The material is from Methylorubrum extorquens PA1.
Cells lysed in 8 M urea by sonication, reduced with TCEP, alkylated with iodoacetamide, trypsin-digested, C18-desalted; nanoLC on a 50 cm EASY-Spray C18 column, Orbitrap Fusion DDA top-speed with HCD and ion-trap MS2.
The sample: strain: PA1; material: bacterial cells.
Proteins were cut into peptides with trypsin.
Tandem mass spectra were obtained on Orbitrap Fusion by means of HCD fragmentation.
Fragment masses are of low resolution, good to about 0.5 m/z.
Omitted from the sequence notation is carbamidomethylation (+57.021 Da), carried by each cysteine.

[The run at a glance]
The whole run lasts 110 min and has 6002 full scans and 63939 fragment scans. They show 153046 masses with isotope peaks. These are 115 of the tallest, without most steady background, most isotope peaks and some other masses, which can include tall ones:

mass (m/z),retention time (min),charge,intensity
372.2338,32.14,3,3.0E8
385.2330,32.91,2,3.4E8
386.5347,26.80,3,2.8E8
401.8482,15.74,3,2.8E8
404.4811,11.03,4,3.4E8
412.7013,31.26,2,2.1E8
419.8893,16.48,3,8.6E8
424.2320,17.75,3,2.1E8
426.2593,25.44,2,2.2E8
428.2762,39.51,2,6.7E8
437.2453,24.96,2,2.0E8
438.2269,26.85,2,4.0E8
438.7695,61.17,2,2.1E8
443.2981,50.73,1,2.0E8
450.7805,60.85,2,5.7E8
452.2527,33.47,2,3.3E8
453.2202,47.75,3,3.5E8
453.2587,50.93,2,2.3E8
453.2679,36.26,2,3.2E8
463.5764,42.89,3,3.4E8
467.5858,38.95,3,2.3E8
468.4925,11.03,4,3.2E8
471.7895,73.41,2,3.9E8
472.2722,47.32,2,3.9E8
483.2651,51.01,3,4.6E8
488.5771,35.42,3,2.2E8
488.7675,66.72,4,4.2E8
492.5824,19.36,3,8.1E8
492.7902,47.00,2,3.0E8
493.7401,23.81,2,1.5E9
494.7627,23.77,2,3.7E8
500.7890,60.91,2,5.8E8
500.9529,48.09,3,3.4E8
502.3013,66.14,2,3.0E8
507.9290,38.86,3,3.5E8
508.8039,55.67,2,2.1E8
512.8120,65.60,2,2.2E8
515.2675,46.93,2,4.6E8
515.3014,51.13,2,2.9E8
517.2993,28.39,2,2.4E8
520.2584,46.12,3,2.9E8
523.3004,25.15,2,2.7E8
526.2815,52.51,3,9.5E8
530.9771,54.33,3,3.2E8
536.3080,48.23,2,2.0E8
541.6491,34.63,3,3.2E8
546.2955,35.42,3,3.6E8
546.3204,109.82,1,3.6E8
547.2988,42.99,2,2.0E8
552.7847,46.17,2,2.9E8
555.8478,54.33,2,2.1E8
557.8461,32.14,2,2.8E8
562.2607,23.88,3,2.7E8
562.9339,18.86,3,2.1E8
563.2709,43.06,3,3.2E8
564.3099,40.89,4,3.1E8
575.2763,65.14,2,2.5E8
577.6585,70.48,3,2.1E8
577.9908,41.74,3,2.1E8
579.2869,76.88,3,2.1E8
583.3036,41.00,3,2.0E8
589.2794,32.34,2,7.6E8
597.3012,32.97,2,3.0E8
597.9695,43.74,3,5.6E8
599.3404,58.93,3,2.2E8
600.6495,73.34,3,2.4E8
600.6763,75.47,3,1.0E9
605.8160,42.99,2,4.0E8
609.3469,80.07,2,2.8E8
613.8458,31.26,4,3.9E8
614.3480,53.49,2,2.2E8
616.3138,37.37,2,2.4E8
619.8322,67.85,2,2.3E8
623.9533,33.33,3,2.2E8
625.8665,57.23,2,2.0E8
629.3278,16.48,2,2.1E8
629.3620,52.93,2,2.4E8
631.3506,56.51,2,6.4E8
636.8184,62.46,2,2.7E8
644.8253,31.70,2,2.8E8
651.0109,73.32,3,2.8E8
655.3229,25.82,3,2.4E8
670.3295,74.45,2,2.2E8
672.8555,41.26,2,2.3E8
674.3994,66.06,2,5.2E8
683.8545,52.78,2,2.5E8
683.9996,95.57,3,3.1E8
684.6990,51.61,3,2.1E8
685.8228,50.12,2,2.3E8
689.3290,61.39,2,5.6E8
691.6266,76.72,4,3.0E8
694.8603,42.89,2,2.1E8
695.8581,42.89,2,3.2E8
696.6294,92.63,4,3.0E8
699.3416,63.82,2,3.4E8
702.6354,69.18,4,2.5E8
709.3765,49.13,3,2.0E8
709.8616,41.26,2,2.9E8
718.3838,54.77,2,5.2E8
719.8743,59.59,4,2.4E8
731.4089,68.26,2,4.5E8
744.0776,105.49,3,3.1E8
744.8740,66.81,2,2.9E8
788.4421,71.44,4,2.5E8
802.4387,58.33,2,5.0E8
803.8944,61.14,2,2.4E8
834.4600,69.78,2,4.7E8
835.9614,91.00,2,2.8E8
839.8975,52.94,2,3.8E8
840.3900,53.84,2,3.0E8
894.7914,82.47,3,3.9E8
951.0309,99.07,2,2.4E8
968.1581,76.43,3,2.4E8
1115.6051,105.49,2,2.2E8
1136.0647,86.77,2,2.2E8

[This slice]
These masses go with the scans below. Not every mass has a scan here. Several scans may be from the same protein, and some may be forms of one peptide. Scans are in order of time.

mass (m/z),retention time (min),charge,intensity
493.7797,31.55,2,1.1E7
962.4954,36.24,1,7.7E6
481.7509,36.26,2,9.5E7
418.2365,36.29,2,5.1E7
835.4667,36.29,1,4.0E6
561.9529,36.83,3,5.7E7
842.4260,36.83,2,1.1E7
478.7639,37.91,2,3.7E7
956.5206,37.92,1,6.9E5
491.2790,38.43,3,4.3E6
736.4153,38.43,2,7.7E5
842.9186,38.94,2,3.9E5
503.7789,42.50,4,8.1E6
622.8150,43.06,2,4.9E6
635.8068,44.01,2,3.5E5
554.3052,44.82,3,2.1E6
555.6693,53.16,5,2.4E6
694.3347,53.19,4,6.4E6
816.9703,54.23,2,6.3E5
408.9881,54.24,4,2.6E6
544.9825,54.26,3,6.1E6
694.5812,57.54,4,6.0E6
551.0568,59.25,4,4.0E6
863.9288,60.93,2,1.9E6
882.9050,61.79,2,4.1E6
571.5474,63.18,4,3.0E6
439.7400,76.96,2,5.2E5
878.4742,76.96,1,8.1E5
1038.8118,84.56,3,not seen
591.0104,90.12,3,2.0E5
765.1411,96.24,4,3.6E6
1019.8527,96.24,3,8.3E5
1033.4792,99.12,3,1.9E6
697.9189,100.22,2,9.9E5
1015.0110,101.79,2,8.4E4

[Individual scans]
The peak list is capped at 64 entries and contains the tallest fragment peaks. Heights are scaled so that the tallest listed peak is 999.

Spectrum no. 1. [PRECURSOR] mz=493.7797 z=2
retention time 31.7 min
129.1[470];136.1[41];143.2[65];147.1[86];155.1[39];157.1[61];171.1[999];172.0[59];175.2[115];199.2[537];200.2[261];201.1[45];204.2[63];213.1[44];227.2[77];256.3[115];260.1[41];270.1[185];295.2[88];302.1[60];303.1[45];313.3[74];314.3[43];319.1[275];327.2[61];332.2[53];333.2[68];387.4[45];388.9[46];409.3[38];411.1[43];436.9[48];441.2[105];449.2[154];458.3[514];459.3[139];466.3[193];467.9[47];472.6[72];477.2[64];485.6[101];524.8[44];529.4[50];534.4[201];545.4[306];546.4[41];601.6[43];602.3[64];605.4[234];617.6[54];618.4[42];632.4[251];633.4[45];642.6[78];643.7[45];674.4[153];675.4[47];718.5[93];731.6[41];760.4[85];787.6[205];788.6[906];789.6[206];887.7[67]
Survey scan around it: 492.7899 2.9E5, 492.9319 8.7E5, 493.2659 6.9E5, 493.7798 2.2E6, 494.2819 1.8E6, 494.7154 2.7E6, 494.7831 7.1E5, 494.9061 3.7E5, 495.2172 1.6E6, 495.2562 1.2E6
Proposed peptides:
  VVGVSPDSVK, 0.99
Fragment assignments: {"147.1": "y1", "333.2": "y3", "545.4": "y5", "632.4": "y6", "788.6": "y8", "887.7": "y9", "199.2": "b2", "256.3": "b3", "129.1": "y1-H2O", "171.1": "a2", "327.2": "a4", "546.4": "y5 isotope", "633.4": "y6 isotope", "789.6": "y8 isotope"}

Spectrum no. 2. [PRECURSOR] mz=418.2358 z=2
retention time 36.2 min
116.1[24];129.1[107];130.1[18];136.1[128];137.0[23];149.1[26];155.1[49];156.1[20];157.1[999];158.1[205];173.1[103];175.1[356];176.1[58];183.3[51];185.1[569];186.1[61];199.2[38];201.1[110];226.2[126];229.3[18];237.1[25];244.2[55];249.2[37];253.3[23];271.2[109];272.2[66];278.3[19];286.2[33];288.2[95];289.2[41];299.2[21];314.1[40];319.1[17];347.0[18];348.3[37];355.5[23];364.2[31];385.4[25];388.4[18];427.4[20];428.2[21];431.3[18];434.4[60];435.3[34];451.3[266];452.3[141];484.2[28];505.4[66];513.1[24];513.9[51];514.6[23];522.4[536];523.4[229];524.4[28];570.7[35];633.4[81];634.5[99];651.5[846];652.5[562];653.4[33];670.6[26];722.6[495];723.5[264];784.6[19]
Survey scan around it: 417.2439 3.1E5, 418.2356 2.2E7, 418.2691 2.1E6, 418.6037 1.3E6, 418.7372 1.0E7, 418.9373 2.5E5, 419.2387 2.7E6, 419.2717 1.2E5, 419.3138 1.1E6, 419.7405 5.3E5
Proposed peptides:
  LAEAYLR, 0.99
Fragment assignments: {"175.1": "y1", "288.2": "y2", "451.3": "y3", "522.4": "y4", "651.5": "y5", "722.6": "y6", "185.1": "b2", "314.1": "b3", "385.4": "b4", "271.2": "y2-NH3", "434.4": "y3-NH3", "505.4": "y4-NH3", "634.5": "y5-NH3", "286.2": "a3", "157.1": "a2 or y1-H2O", "633.4": "y5-H2O or a6", "136.1": "imm. Y", "523.4": "y4 isotope", "723.5": "y6 isotope"}

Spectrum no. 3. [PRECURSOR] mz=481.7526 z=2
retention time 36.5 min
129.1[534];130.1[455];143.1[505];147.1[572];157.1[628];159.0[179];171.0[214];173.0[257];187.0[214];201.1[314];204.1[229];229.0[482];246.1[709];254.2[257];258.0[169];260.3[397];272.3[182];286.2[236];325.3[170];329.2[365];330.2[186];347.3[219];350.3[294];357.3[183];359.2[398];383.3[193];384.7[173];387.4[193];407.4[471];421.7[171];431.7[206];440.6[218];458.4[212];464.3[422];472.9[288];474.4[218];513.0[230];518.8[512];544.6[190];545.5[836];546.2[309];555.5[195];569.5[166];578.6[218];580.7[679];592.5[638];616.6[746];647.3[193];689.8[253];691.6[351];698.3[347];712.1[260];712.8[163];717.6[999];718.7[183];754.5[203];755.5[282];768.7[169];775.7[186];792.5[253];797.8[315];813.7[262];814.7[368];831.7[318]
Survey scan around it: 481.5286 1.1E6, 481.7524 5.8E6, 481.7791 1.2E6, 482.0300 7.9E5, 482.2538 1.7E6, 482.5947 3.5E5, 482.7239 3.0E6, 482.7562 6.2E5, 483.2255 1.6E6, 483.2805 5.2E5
Proposed peptides:
  MNTAADVLK, 0.99
Fragment assignments: {"147.1": "y1", "260.3": "y2", "359.2": "y3", "474.4": "y4", "545.5": "y5", "616.6": "y6", "717.6": "y7", "831.7": "y8", "246.1": "b2", "347.3": "b3", "329.2": "b3-H2O", "472.9": "p-H2O++", "718.7": "y7 isotope"}

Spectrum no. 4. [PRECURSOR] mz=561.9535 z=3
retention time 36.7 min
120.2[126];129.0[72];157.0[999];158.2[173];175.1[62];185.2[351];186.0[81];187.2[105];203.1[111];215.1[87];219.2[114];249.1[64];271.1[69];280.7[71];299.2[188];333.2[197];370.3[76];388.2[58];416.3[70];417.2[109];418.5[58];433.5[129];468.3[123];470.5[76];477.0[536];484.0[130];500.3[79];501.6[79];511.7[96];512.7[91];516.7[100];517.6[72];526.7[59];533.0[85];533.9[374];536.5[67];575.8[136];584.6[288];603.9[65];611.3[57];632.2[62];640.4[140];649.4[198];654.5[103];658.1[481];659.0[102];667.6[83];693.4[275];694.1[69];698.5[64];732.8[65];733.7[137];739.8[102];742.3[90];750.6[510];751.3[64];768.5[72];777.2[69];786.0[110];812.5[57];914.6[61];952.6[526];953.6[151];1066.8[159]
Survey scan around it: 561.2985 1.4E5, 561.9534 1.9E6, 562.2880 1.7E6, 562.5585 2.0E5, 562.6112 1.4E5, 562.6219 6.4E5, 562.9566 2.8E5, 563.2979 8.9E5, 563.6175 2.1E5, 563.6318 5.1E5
Proposed peptides:
  ALNAFTNPSTNSYKR, 0.99
Fragment assignments: {"175.1": "y1", "667.6": "y5", "768.5": "y6", "952.6": "y8", "477.0": "y8++", "1066.8": "y9", "533.9": "y9++", "584.6": "y10++", "658.1": "y11++", "693.4": "y12++", "750.6": "y13++", "185.2": "b2", "299.2": "b3", "370.3": "b4", "812.5": "b8-NH3", "157.0": "a2 or y1-H2O", "120.2": "imm. F", "953.6": "y8 isotope"}

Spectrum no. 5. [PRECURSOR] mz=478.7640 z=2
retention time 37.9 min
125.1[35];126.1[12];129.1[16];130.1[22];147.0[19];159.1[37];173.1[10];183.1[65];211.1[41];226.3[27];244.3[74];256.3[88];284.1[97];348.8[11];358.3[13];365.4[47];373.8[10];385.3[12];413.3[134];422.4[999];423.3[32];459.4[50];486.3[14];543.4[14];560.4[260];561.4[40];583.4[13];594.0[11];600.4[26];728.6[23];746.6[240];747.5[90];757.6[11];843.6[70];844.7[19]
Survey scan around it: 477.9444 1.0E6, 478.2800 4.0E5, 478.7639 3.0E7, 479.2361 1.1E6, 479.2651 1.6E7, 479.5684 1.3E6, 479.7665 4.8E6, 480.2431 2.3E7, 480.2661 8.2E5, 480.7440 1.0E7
Proposed peptides:
  IPWTTNPK, 0.99
Fragment assignments: {"244.3": "y2", "358.3": "y3", "459.4": "y4", "560.4": "y5", "746.6": "y6", "843.6": "y7", "422.4": "y7++", "211.1": "b2", "130.1": "y1-NH3", "226.3": "y2-H2O", "728.6": "y6-H2O", "413.3": "y7-H2O++", "183.1": "a2", "159.1": "imm. W", "561.4": "y5 isotope", "747.5": "y6 isotope", "844.7": "y7 isotope"}

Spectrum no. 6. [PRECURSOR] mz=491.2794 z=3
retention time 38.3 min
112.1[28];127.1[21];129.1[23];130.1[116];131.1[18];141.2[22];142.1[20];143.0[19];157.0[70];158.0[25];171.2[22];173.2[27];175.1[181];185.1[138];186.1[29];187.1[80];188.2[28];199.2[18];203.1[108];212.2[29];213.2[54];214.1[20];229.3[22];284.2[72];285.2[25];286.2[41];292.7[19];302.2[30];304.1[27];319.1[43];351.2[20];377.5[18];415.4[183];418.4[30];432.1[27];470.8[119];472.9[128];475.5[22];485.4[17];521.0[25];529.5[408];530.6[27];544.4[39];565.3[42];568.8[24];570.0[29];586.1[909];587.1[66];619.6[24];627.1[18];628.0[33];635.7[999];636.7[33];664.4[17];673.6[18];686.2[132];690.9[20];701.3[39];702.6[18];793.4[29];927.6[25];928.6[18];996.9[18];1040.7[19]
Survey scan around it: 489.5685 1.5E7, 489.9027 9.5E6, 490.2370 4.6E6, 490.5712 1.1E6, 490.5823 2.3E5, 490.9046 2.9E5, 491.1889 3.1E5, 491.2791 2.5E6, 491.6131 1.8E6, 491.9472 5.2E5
Proposed peptides:
  TTVLIDREGQIAR, 0.99
Fragment assignments: {"175.1": "y1", "544.4": "y5", "415.4": "y7++", "472.9": "y8++", "529.5": "y9++", "586.1": "y10++", "635.7": "y11++", "686.2": "y12++", "203.1": "b2", "302.2": "b3", "185.1": "b2-H2O", "284.2": "b3-H2O"}

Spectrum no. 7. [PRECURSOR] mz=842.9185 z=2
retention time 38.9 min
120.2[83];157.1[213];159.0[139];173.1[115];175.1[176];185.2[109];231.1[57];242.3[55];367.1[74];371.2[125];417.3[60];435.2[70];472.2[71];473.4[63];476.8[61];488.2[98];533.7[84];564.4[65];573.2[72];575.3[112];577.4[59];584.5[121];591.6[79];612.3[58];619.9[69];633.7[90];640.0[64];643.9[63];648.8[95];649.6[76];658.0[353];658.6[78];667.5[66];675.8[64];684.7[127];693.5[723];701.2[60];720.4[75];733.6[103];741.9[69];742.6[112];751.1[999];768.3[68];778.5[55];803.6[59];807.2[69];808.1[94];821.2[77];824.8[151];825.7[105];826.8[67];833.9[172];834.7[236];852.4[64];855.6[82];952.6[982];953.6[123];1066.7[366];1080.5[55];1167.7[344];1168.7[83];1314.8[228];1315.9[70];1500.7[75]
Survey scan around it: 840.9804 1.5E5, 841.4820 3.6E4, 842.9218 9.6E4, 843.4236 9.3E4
Against scan 4, the neutral mass is about 0.98 Da heavier. The peaks in common include that scan's y6, y8, y8++, y9, y9++, y10++, y11++ and y12++.
Proposed peptides:
  ALN(deam)AFTNPSTNSYKR, 0.98
Fragment assignments: {"175.1": "y1", "667.5": "y5", "768.3": "y6", "855.6": "y7", "952.6": "y8", "476.8": "y8++", "1066.7": "y9", "533.7": "y9++", "1167.7": "y10", "584.5": "y10++", "1314.8": "y11", "658.0": "y11++", "693.5": "y12++", "1500.7": "y13", "751.1": "y13++", "185.2": "b2", "371.2": "b4", "733.6": "b7", "684.7": "y12-H2O++", "591.6": "a6", "157.1": "a2 or y1-H2O", "833.9": "p-H2O++", "120.2": "imm. F", "953.6": "y8 isotope", "1168.7": "y10 isotope", "1315.9": "y11 isotope"}

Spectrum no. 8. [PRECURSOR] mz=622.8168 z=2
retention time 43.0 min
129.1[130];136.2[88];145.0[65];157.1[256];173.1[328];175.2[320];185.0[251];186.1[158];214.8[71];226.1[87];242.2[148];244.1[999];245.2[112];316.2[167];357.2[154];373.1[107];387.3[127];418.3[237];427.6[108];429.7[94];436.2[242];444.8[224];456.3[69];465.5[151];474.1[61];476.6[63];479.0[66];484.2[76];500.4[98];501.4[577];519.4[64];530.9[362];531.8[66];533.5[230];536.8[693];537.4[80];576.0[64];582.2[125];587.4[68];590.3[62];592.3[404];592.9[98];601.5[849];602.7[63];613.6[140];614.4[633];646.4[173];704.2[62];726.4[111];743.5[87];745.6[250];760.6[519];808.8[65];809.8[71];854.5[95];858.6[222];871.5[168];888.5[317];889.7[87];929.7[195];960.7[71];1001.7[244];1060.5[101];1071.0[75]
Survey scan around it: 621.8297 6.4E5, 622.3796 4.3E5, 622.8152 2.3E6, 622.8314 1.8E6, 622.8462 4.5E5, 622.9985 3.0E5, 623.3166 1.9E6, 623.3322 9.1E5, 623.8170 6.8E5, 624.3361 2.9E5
Proposed peptides:
  (carb)-EALQNLDKDR, 0.85
Fragment assignments: {"175.2": "y1", "418.3": "y3", "646.4": "y5", "760.6": "y6", "888.5": "y7", "444.8": "y7++", "1001.7": "y8", "501.4": "y8++", "536.8": "y9++", "173.1": "b1", "244.1": "b2", "357.2": "b3", "157.1": "y1-H2O", "743.5": "y6-NH3", "226.1": "b2-H2O", "145.0": "a1", "889.7": "y7 isotope"}

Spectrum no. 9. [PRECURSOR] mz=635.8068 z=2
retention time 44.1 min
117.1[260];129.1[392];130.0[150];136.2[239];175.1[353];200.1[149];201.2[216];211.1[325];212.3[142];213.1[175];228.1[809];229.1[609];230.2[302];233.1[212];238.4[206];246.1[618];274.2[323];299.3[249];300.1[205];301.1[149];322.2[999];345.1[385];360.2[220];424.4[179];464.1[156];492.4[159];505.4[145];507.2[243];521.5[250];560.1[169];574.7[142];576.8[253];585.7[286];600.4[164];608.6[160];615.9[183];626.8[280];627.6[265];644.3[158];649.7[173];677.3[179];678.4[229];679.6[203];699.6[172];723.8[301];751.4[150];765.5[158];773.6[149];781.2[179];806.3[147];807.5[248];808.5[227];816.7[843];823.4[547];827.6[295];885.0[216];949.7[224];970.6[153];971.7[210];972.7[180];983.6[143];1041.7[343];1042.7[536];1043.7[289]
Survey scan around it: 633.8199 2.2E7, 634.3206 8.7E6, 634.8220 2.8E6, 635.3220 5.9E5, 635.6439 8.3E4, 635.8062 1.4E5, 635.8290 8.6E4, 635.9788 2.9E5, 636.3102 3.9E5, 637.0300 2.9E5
Proposed peptides:
  DNDVKYVDFR, 0.99
Fragment assignments: {"175.1": "y1", "322.2": "y2", "827.6": "y6", "1041.7": "y8", "521.5": "y8++", "345.1": "b3", "213.1": "b2-NH3", "626.8": "p-H2O++", "136.2": "imm. Y"}

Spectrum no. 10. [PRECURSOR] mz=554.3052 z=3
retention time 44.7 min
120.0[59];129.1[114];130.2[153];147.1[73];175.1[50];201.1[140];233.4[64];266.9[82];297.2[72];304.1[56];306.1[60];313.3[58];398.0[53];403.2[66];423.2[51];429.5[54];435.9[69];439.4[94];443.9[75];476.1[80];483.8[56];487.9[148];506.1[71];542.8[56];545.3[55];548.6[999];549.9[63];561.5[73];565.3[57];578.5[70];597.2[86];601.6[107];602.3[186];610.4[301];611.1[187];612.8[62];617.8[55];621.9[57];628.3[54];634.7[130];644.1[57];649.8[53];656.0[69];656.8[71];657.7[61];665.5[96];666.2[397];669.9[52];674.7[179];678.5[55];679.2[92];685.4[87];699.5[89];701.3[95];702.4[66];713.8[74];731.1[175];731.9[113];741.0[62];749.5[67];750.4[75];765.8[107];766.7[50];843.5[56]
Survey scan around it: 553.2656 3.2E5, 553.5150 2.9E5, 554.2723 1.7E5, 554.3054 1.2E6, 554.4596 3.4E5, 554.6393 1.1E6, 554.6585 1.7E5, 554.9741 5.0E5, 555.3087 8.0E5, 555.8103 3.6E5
Proposed peptides:
  EALQNLDKDRAFLK, 0.99
Fragment assignments: {"147.1": "y1", "749.5": "y6", "439.4": "y7++", "610.4": "y10++", "674.7": "y11++", "731.1": "y12++", "201.1": "b2", "701.3": "b12++", "129.1": "y1-H2O", "130.2": "y1-NH3", "665.5": "y11-H2O++", "487.9": "y12+++ or y8-H2O++", "548.6": "p-H2O+++", "120.0": "imm. F"}

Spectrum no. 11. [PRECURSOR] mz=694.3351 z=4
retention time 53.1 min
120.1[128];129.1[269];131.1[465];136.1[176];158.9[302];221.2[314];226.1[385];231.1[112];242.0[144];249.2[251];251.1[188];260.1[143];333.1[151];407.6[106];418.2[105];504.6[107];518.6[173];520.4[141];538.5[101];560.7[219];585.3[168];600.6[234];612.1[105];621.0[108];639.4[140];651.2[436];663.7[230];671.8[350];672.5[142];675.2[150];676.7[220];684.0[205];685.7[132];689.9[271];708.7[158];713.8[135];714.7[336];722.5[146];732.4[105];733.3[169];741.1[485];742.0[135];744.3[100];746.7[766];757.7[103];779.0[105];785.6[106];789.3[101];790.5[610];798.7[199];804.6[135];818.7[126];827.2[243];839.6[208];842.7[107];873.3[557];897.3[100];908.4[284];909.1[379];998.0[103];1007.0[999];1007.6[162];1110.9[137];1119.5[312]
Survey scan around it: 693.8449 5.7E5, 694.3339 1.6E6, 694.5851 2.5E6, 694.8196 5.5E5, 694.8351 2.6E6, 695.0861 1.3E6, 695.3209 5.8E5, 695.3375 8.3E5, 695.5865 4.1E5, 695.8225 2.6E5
Proposed peptides:
  SATFMPKPVYGDNGSGMHVHQSIWK, 0.99
Fragment assignments: {"333.1": "y2", "897.3": "y7", "684.0": "y12++", "741.1": "y13++", "827.2": "y15++", "908.4": "y16++", "1007.0": "y18++", "671.8": "y18+++", "1119.5": "y20++", "746.7": "y20+++", "260.1": "b3", "733.3": "b14++", "129.1": "y1-H2O", "242.0": "b3-H2O", "131.1": "a2", "798.7": "y14++ or y6", "689.9": "p-H2O++++", "120.1": "imm. F", "136.1": "imm. Y"}

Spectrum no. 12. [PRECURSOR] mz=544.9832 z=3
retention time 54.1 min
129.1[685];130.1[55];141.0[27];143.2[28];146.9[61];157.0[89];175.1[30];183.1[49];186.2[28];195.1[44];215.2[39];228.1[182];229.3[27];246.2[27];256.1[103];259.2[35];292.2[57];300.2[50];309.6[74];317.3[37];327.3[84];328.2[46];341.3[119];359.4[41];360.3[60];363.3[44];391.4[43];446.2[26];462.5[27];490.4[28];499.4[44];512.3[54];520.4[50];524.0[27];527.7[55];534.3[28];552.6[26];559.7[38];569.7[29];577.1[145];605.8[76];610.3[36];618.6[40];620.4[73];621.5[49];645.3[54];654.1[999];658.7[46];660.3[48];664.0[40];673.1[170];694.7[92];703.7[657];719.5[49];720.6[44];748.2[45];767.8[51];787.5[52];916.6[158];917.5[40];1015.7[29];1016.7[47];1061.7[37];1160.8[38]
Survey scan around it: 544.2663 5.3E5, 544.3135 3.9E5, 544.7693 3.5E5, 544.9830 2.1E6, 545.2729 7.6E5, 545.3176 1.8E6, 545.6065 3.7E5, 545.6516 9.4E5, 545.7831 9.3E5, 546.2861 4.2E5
Proposed peptides:
  VKVPGHVEEVLEAVK, 0.99
Fragment assignments: {"246.2": "y2", "317.3": "y3", "446.2": "y4", "787.5": "y7", "916.6": "y8", "1015.7": "y9", "577.1": "y10++", "654.1": "y12++", "703.7": "y13++", "228.1": "b2", "327.3": "b3", "618.6": "b6", "359.4": "b7++", "129.1": "y1-H2O", "694.7": "b13++ or y13-H2O++", "917.5": "y8 isotope"}

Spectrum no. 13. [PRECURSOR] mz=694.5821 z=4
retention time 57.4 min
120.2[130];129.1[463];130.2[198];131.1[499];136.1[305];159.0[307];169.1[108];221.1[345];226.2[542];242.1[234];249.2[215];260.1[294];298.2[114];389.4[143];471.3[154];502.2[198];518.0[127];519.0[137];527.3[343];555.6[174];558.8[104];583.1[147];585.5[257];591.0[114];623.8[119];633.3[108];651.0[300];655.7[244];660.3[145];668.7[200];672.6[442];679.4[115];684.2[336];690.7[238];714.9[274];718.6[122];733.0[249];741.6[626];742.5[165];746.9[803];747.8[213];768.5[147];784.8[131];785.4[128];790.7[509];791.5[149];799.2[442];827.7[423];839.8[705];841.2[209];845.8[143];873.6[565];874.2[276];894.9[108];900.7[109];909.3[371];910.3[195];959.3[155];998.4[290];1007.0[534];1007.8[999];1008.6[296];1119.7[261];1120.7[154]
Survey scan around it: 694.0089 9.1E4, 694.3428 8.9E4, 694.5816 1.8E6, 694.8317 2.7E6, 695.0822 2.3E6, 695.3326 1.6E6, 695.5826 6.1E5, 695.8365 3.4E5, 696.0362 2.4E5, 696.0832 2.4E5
Against scan 11, the neutral mass is about 0.99 Da heavier. Shared peaks include scan 11's b3, y12++, y13++, y18++, y20++ and y20+++.
Proposed peptides:
  SATFMPKPVYGDN(deam)GSGMHVHQSIWK, 0.50
  SATFMPKPVYGDNGSGMHVHQ(deam)SIWK, 0.40
Fragment assignments, assuming the first: {"518.0": "y8++", "684.2": "y12++", "741.6": "y13++", "799.2": "y14++", "827.7": "y15++", "909.3": "y16++", "1007.0": "y18++", "1119.7": "y20++", "746.9": "y20+++", "790.7": "y21+++", "839.8": "y22+++", "260.1": "b3", "660.3": "b19+++", "129.1": "y1-H2O", "242.1": "b3-H2O", "768.5": "b15-H2O++", "131.1": "a2", "120.2": "imm. F", "136.1": "imm. Y"}

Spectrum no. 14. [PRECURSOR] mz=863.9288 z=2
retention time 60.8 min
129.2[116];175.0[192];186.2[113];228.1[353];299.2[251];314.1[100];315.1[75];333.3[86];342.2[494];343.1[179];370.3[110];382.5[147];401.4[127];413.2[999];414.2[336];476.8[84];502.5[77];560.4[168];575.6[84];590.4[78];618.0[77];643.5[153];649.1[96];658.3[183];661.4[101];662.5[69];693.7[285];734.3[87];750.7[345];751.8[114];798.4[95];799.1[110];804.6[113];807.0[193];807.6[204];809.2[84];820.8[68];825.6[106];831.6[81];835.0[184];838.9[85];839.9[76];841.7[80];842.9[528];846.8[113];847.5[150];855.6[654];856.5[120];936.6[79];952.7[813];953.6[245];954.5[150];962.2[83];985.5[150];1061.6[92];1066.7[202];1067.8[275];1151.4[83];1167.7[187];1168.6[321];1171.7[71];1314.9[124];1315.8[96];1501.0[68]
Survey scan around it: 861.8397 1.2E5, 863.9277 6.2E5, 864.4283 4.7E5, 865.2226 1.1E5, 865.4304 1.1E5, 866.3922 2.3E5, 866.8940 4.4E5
Against scan 4, the neutral mass is about 43.00 Da heavier. Shared peaks include scan 4's y1, y8, y8++, y9, y11++, y12++ and y13++. Shifted by that mass: that scan's b2 to 228.1, b3 to 342.2, b4 to 413.2.
Proposed peptides:
  (carb)-ALNAFTNPSTNSYKR, 0.90
Fragment assignments: {"175.0": "y1", "855.6": "y7", "952.7": "y8", "476.8": "y8++", "1066.7": "y9", "1167.7": "y10", "1314.9": "y11", "658.3": "y11++", "693.7": "y12++", "750.7": "y13++", "807.0": "y14++", "228.1": "b2", "342.2": "b3", "413.2": "b4", "560.4": "b5", "661.4": "b6", "643.5": "b6-H2O", "314.1": "a3", "414.2": "b4 isotope", "856.5": "y7 isotope", "953.6": "y8 isotope", "1315.8": "y11 isotope"}

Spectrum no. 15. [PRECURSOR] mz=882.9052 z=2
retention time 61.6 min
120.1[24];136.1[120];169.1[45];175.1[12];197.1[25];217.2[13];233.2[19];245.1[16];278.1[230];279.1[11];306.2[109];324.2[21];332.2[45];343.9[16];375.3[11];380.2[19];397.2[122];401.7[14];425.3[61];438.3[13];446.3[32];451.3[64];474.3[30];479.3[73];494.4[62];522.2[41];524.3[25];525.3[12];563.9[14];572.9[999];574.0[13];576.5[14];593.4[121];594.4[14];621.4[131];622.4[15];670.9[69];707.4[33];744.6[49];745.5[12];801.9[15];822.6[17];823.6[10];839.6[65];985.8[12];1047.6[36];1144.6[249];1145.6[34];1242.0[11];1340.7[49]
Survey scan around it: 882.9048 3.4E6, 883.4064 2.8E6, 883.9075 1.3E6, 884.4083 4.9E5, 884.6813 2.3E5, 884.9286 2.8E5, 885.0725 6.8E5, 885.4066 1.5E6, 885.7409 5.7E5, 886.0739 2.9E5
Proposed peptides:
  GGYFPVPPQDSAQDMR, 0.99
Fragment assignments: {"306.2": "y2", "707.4": "y6", "1047.6": "y9", "524.3": "y9++", "1144.6": "y10", "572.9": "y10++", "1340.7": "y12", "670.9": "y12++", "744.6": "y13++", "278.1": "b3", "425.3": "b4", "522.2": "b5", "621.4": "b6", "1145.6": "b11", "397.2": "a4", "494.4": "a5", "593.4": "a6", "120.1": "imm. F", "136.1": "imm. Y", "622.4": "b6 isotope"}

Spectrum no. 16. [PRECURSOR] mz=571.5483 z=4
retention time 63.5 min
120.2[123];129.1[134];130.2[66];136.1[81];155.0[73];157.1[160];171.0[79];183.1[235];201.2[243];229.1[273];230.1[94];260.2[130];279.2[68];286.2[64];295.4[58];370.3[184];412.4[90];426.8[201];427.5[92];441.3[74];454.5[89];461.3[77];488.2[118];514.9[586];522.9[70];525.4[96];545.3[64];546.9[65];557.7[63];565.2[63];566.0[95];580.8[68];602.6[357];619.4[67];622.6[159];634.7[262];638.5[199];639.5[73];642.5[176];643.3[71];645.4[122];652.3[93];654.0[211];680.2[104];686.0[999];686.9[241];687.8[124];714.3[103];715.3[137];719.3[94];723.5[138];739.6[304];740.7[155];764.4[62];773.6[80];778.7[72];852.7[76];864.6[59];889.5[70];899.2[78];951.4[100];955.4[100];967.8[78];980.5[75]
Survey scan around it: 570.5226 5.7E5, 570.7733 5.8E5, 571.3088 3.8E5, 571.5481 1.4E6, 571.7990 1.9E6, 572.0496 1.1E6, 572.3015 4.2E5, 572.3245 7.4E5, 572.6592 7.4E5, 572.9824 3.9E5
Proposed peptides:
  IDPGPAMDKDLYDLPPRELK, 0.99
Fragment assignments: {"260.2": "y2", "545.3": "y4", "642.5": "y5", "739.6": "y6", "370.3": "y6++", "852.7": "y7", "426.8": "y7++", "566.0": "y9++", "622.6": "y10++", "680.2": "y11++", "951.4": "y16++", "634.7": "y16+++", "686.0": "y18+++", "229.1": "b2", "129.1": "y1-H2O", "201.2": "a2", "136.1": "imm. Y", "643.3": "y5 isotope", "740.7": "y6 isotope"}

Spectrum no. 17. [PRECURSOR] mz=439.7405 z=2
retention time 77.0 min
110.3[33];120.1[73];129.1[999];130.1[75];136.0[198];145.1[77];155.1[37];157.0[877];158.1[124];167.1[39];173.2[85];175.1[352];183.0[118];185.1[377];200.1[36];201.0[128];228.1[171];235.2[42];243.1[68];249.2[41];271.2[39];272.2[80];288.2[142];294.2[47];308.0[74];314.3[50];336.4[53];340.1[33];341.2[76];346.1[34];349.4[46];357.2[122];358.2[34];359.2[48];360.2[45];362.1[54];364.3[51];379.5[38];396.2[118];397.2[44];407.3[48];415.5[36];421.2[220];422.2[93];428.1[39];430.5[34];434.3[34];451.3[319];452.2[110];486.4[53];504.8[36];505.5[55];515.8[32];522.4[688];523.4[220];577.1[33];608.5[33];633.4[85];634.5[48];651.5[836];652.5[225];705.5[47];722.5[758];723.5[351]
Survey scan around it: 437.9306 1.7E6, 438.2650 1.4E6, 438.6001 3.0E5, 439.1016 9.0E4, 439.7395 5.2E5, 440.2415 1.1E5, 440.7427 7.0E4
Against scan 2, the neutral mass is about 43.01 Da heavier. The peaks in common include scan 2's y1, y2, y3, y4, y5 and y6. Shifted by that mass: scan 2's b2 to 228.1, b3 to 357.2, b4 to 428.1.
Proposed peptides:
  (carb)-LAEAYLR, 0.90
Fragment assignments: {"175.1": "y1", "288.2": "y2", "451.3": "y3", "522.4": "y4", "651.5": "y5", "722.5": "y6", "157.0": "b1", "228.1": "b2", "357.2": "b3", "428.1": "b4", "271.2": "y2-NH3", "434.3": "y3-NH3", "633.4": "y5-H2O", "705.5": "y6-NH3", "129.1": "a1", "200.1": "a2", "136.0": "imm. Y", "358.2": "b3 isotope", "452.2": "y3 isotope", "523.4": "y4 isotope", "652.5": "y5 isotope", "723.5": "y6 isotope"}

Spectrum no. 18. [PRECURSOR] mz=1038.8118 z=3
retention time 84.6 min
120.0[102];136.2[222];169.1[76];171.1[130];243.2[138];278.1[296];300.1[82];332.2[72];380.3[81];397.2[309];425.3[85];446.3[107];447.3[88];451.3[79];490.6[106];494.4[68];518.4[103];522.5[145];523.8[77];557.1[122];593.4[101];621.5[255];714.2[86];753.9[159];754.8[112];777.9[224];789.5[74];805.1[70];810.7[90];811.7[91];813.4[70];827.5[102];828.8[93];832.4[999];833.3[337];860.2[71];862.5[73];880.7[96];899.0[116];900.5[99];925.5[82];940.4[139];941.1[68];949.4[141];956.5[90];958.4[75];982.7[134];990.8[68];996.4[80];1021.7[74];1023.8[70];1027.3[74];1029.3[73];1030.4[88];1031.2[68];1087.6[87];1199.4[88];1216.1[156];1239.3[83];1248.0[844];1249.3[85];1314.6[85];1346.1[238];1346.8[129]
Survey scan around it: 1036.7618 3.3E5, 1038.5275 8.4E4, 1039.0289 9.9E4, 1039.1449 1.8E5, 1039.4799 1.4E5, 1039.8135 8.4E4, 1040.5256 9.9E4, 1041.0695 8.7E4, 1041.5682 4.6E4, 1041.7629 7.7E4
Proposed peptides:
  GGYFPVPPQDSAQDM(ox)RGEMLAAMQSMGVK, 0.30
  GGYFPVPPQDSAQDMRGEMLAAM(ox)QSMGVK, 0.25
  GGYFPVPPQDSAQDMRGEM(ox)LAAMQSMGVK, 0.20
  GGYFPVPPQDSAQDMRGEMLAAMQSM(ox)GVK, 0.10
Fragment assignments, assuming the first: {"518.4": "y10++", "828.8": "y15++", "1029.3": "y19++", "1199.4": "y22++", "1248.0": "y23++", "832.4": "y23+++", "1346.1": "y25++", "278.1": "b3", "425.3": "b4", "522.5": "b5", "621.5": "b6", "925.5": "b9-H2O", "397.2": "a4", "494.4": "a5", "593.4": "a6", "120.0": "imm. F", "136.2": "imm. Y"}

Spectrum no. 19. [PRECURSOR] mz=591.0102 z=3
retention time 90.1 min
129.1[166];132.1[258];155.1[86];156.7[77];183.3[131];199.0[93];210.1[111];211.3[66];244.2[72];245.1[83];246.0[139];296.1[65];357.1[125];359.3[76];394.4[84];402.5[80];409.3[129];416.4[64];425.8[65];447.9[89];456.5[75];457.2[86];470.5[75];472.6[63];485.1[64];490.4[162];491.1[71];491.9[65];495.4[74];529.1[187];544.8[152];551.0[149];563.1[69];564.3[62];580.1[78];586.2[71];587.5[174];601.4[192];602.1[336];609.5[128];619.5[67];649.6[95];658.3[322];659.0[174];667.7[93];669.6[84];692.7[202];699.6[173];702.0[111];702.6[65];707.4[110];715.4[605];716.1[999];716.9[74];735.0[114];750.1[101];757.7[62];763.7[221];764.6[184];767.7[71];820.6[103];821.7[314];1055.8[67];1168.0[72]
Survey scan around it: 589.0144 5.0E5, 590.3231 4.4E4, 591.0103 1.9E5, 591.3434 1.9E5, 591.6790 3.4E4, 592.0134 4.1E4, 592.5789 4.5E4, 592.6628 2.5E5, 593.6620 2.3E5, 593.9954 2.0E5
Proposed peptides:
  GYRIPKEPFILDPLL, 0.99
Fragment assignments: {"132.1": "y1", "245.1": "y2", "457.2": "y4", "490.4": "b4", "246.0": "b4++", "587.5": "b5", "544.8": "b9++", "601.4": "b10++", "658.3": "b11++", "820.6": "b14++", "359.3": "b3-H2O", "715.4": "b6 or b12++"}

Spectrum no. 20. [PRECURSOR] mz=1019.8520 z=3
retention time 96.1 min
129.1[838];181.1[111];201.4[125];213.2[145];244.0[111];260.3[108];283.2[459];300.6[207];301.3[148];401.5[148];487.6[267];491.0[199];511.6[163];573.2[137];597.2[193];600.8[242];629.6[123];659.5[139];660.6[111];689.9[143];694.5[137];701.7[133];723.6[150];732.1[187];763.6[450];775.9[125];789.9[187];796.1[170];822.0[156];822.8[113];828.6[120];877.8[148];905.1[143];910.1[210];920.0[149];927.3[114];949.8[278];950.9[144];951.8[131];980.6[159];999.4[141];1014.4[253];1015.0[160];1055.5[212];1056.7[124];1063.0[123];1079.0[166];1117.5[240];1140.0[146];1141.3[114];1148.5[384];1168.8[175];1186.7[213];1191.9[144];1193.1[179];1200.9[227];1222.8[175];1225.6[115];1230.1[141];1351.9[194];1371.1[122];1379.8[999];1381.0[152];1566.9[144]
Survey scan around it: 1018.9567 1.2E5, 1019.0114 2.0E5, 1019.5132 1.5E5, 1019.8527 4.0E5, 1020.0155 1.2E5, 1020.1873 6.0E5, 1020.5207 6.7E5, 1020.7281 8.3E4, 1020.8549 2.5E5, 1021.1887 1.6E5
Proposed peptides:
  DGKPLFAGDKYADLSQECLWYIGGIIK, 0.99
Fragment assignments: {"260.3": "y2", "487.6": "y5", "763.6": "y7", "949.8": "y8", "1063.0": "y9", "1222.8": "y10", "1351.9": "y11", "1566.9": "y13", "1200.9": "y21++", "301.3": "b3", "511.6": "b5", "597.2": "b11++", "689.9": "b13++", "789.9": "b15++", "1148.5": "b20++", "1191.9": "y21-H2O++", "950.9": "y8 isotope"}

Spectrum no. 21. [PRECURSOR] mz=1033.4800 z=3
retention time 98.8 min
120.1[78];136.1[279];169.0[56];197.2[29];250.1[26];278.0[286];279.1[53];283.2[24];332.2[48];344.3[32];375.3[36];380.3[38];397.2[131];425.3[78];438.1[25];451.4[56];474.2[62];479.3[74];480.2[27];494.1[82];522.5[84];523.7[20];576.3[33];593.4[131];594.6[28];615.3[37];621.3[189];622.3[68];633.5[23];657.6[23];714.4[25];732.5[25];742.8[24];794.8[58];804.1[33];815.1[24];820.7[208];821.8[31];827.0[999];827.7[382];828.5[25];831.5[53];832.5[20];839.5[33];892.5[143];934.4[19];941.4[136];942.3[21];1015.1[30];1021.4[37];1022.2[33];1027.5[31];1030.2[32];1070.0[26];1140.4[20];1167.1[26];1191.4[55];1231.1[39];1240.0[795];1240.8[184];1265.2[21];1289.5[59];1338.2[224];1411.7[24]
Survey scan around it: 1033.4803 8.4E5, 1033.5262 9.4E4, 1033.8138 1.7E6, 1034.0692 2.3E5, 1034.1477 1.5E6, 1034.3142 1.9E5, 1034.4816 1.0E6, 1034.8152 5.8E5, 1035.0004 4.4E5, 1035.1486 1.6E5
Relative to scan 15, this peptide measures about 1333.62 Da heavier. Shared peaks include that scan's b3, b4, b5 and b6. Shifted by that mass, divided by the ion's charge: scan 15's y10++ to 1240.0 (y23++ here).
Proposed peptides:
  GGYFPVPPQDSAQDMRGEMLAAMQSMGVK, 0.90
Fragment assignments: {"820.7": "y15++", "1240.0": "y23++", "827.0": "y23+++", "892.5": "y25+++", "941.4": "y26+++", "278.0": "b3", "425.3": "b4", "522.5": "b5", "621.3": "b6", "250.1": "a3", "397.2": "a4", "494.1": "a5", "593.4": "a6", "120.1": "imm. F", "136.1": "imm. Y", "622.3": "b6 isotope"}

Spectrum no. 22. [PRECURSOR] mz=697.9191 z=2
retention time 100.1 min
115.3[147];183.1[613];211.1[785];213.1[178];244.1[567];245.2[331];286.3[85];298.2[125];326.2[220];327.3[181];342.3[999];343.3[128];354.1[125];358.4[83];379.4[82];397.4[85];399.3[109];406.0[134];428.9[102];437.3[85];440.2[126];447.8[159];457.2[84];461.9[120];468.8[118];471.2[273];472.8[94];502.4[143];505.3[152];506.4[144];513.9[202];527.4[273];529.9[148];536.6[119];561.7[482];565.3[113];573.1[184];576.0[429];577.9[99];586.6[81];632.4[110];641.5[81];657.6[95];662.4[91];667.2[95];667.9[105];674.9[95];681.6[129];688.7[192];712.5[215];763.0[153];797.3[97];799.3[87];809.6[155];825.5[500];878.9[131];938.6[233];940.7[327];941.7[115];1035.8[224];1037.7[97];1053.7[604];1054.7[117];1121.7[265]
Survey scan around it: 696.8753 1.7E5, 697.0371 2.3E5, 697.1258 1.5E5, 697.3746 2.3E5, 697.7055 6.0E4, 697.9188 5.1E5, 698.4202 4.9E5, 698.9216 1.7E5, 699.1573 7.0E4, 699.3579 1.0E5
Compared with scan 19, this peptide measures about 376.19 Da lighter. The peaks in common include that scan's y2 and y4. Moved by the same mass: scan 19's b5 to 211.1 (b2 here).
Proposed peptides:
  IPKEPFILDPLL, 0.99
Fragment assignments: {"245.2": "y2", "342.3": "y3", "457.2": "y4", "641.5": "y11++", "211.1": "b2", "565.3": "b5", "712.5": "b6", "825.5": "b7", "938.6": "b8", "1053.7": "b9", "576.0": "b10++", "183.1": "a2", "632.4": "b11++ or y11-H2O++", "1054.7": "b9 isotope"}

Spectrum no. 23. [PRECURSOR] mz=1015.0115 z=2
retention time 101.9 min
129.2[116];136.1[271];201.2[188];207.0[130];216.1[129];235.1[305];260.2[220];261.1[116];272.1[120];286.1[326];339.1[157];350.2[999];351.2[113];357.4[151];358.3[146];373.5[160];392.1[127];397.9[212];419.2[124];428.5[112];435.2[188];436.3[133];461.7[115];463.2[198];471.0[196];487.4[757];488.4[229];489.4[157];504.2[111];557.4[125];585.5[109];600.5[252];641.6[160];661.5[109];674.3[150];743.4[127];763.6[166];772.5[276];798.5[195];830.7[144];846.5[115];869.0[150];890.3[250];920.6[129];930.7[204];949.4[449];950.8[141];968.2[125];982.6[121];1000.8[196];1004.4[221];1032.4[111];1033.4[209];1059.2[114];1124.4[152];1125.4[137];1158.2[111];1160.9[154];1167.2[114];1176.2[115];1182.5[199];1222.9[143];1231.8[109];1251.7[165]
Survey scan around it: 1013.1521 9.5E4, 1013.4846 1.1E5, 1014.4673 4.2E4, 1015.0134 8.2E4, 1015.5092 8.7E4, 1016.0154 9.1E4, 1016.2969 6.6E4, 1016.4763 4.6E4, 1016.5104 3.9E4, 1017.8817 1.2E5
Against scan 20, this peptide measures about 1028.53 Da lighter. The peaks in common include scan 20's y2, y5 and y7.
Proposed peptides:
  YADLSQECLWYIGGIIK, 0.99
Fragment assignments: {"260.2": "y2", "487.4": "y5", "600.5": "y6", "763.6": "y7", "235.1": "b2", "350.2": "b3", "463.2": "b4", "129.2": "y1-H2O", "435.2": "a4", "949.4": "y8 or b8-H2O", "351.2": "b3 isotope", "488.4": "y5 isotope"}

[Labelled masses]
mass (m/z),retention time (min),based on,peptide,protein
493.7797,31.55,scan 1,VVGVSPDSVK,thioredoxin-dependent peroxiredoxin (A0AAX3W9H2)
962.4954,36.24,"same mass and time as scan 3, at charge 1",MNTAADVLK,glnA
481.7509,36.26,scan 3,MNTAADVLK,glnA
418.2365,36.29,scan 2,LAEAYLR,glnA
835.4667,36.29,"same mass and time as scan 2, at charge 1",LAEAYLR,glnA
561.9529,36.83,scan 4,ALNAFTNPSTNSYKR,glnA
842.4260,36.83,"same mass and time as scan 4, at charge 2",ALNAFTNPSTNSYKR,glnA
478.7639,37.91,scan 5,IPWTTNPK,glnA
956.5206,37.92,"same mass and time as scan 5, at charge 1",IPWTTNPK,glnA
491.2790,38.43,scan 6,TTVLIDREGQIAR,thioredoxin-dependent peroxiredoxin (A0AAX3W9H2)
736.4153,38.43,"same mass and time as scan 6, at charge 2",TTVLIDREGQIAR,thioredoxin-dependent peroxiredoxin (A0AAX3W9H2)
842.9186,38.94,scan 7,ALN(deam)AFTNPSTNSYKR,glnA
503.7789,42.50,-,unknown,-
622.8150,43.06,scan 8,(carb)-EALQNLDKDR,glnA
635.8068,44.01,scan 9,DNDVKYVDFR,glnA
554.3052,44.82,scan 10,EALQNLDKDRAFLK,glnA
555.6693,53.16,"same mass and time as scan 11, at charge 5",SATFMPKPVYGDNGSGMHVHQSIWK,glnA
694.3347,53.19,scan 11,SATFMPKPVYGDNGSGMHVHQSIWK,glnA
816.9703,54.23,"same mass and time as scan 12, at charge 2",VKVPGHVEEVLEAVK,thioredoxin-dependent peroxiredoxin (A0AAX3W9H2)
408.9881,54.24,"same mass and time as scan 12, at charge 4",VKVPGHVEEVLEAVK,thioredoxin-dependent peroxiredoxin (A0AAX3W9H2)
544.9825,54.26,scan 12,VKVPGHVEEVLEAVK,thioredoxin-dependent peroxiredoxin (A0AAX3W9H2)
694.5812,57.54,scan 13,SATFMPKPVYGDN(deam)GSGMHVHQSIWK (site uncertain),glnA
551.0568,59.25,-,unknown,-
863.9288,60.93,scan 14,(carb)-ALNAFTNPSTNSYKR,glnA
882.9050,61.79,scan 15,GGYFPVPPQDSAQDMR,glnA
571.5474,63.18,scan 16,IDPGPAMDKDLYDLPPRELK,glnA
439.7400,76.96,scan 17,(carb)-LAEAYLR,glnA
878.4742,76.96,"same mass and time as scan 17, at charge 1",(carb)-LAEAYLR,glnA
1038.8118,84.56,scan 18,GGYFPVPPQDSAQDM(ox)RGEMLAAMQSMGVK (site uncertain),glnA
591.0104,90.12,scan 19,GYRIPKEPFILDPLL,Lipoprotein (A0A1P8QVV4)
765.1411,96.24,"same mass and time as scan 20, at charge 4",DGKPLFAGDKYADLSQECLWYIGGIIK,glnA
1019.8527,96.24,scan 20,DGKPLFAGDKYADLSQECLWYIGGIIK,glnA
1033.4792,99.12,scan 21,GGYFPVPPQDSAQDMRGEMLAAMQSMGVK,glnA
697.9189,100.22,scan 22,IPKEPFILDPLL,Lipoprotein (A0A1P8QVV4)
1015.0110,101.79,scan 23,YADLSQECLWYIGGIIK,glnA

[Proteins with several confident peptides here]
- Scans 1, 6 and 12: 3 peptides of thioredoxin-dependent peroxiredoxin (KEC54_16610, A0AAX3W9H2, Methylorubrum extorquens). These scans cover residues 66-75, 121-133 and 138-152 of its 155 residues.
- Scans 2, 3, 4, 5, 7, 8, 9, 10, 11, 13, 14, 15, 16, 17, 18, 20, 21 and 23: 13 peptides of Glutamine synthetase (glnA, A0A1S1P5A7, Methylorubrum extorquens). These scans cover residues 1-9, 13-22, 112-118, 179-207, 253-304, 308-322, 346-353, 387-406 and 417-430 of its 469 residues.
- Scans 19 and 22: 2 peptides of Lipoprotein (KEC54_10150, A0A1P8QVV4, Methylorubrum extorquens). These scans cover residues 102-116 of its 116 residues.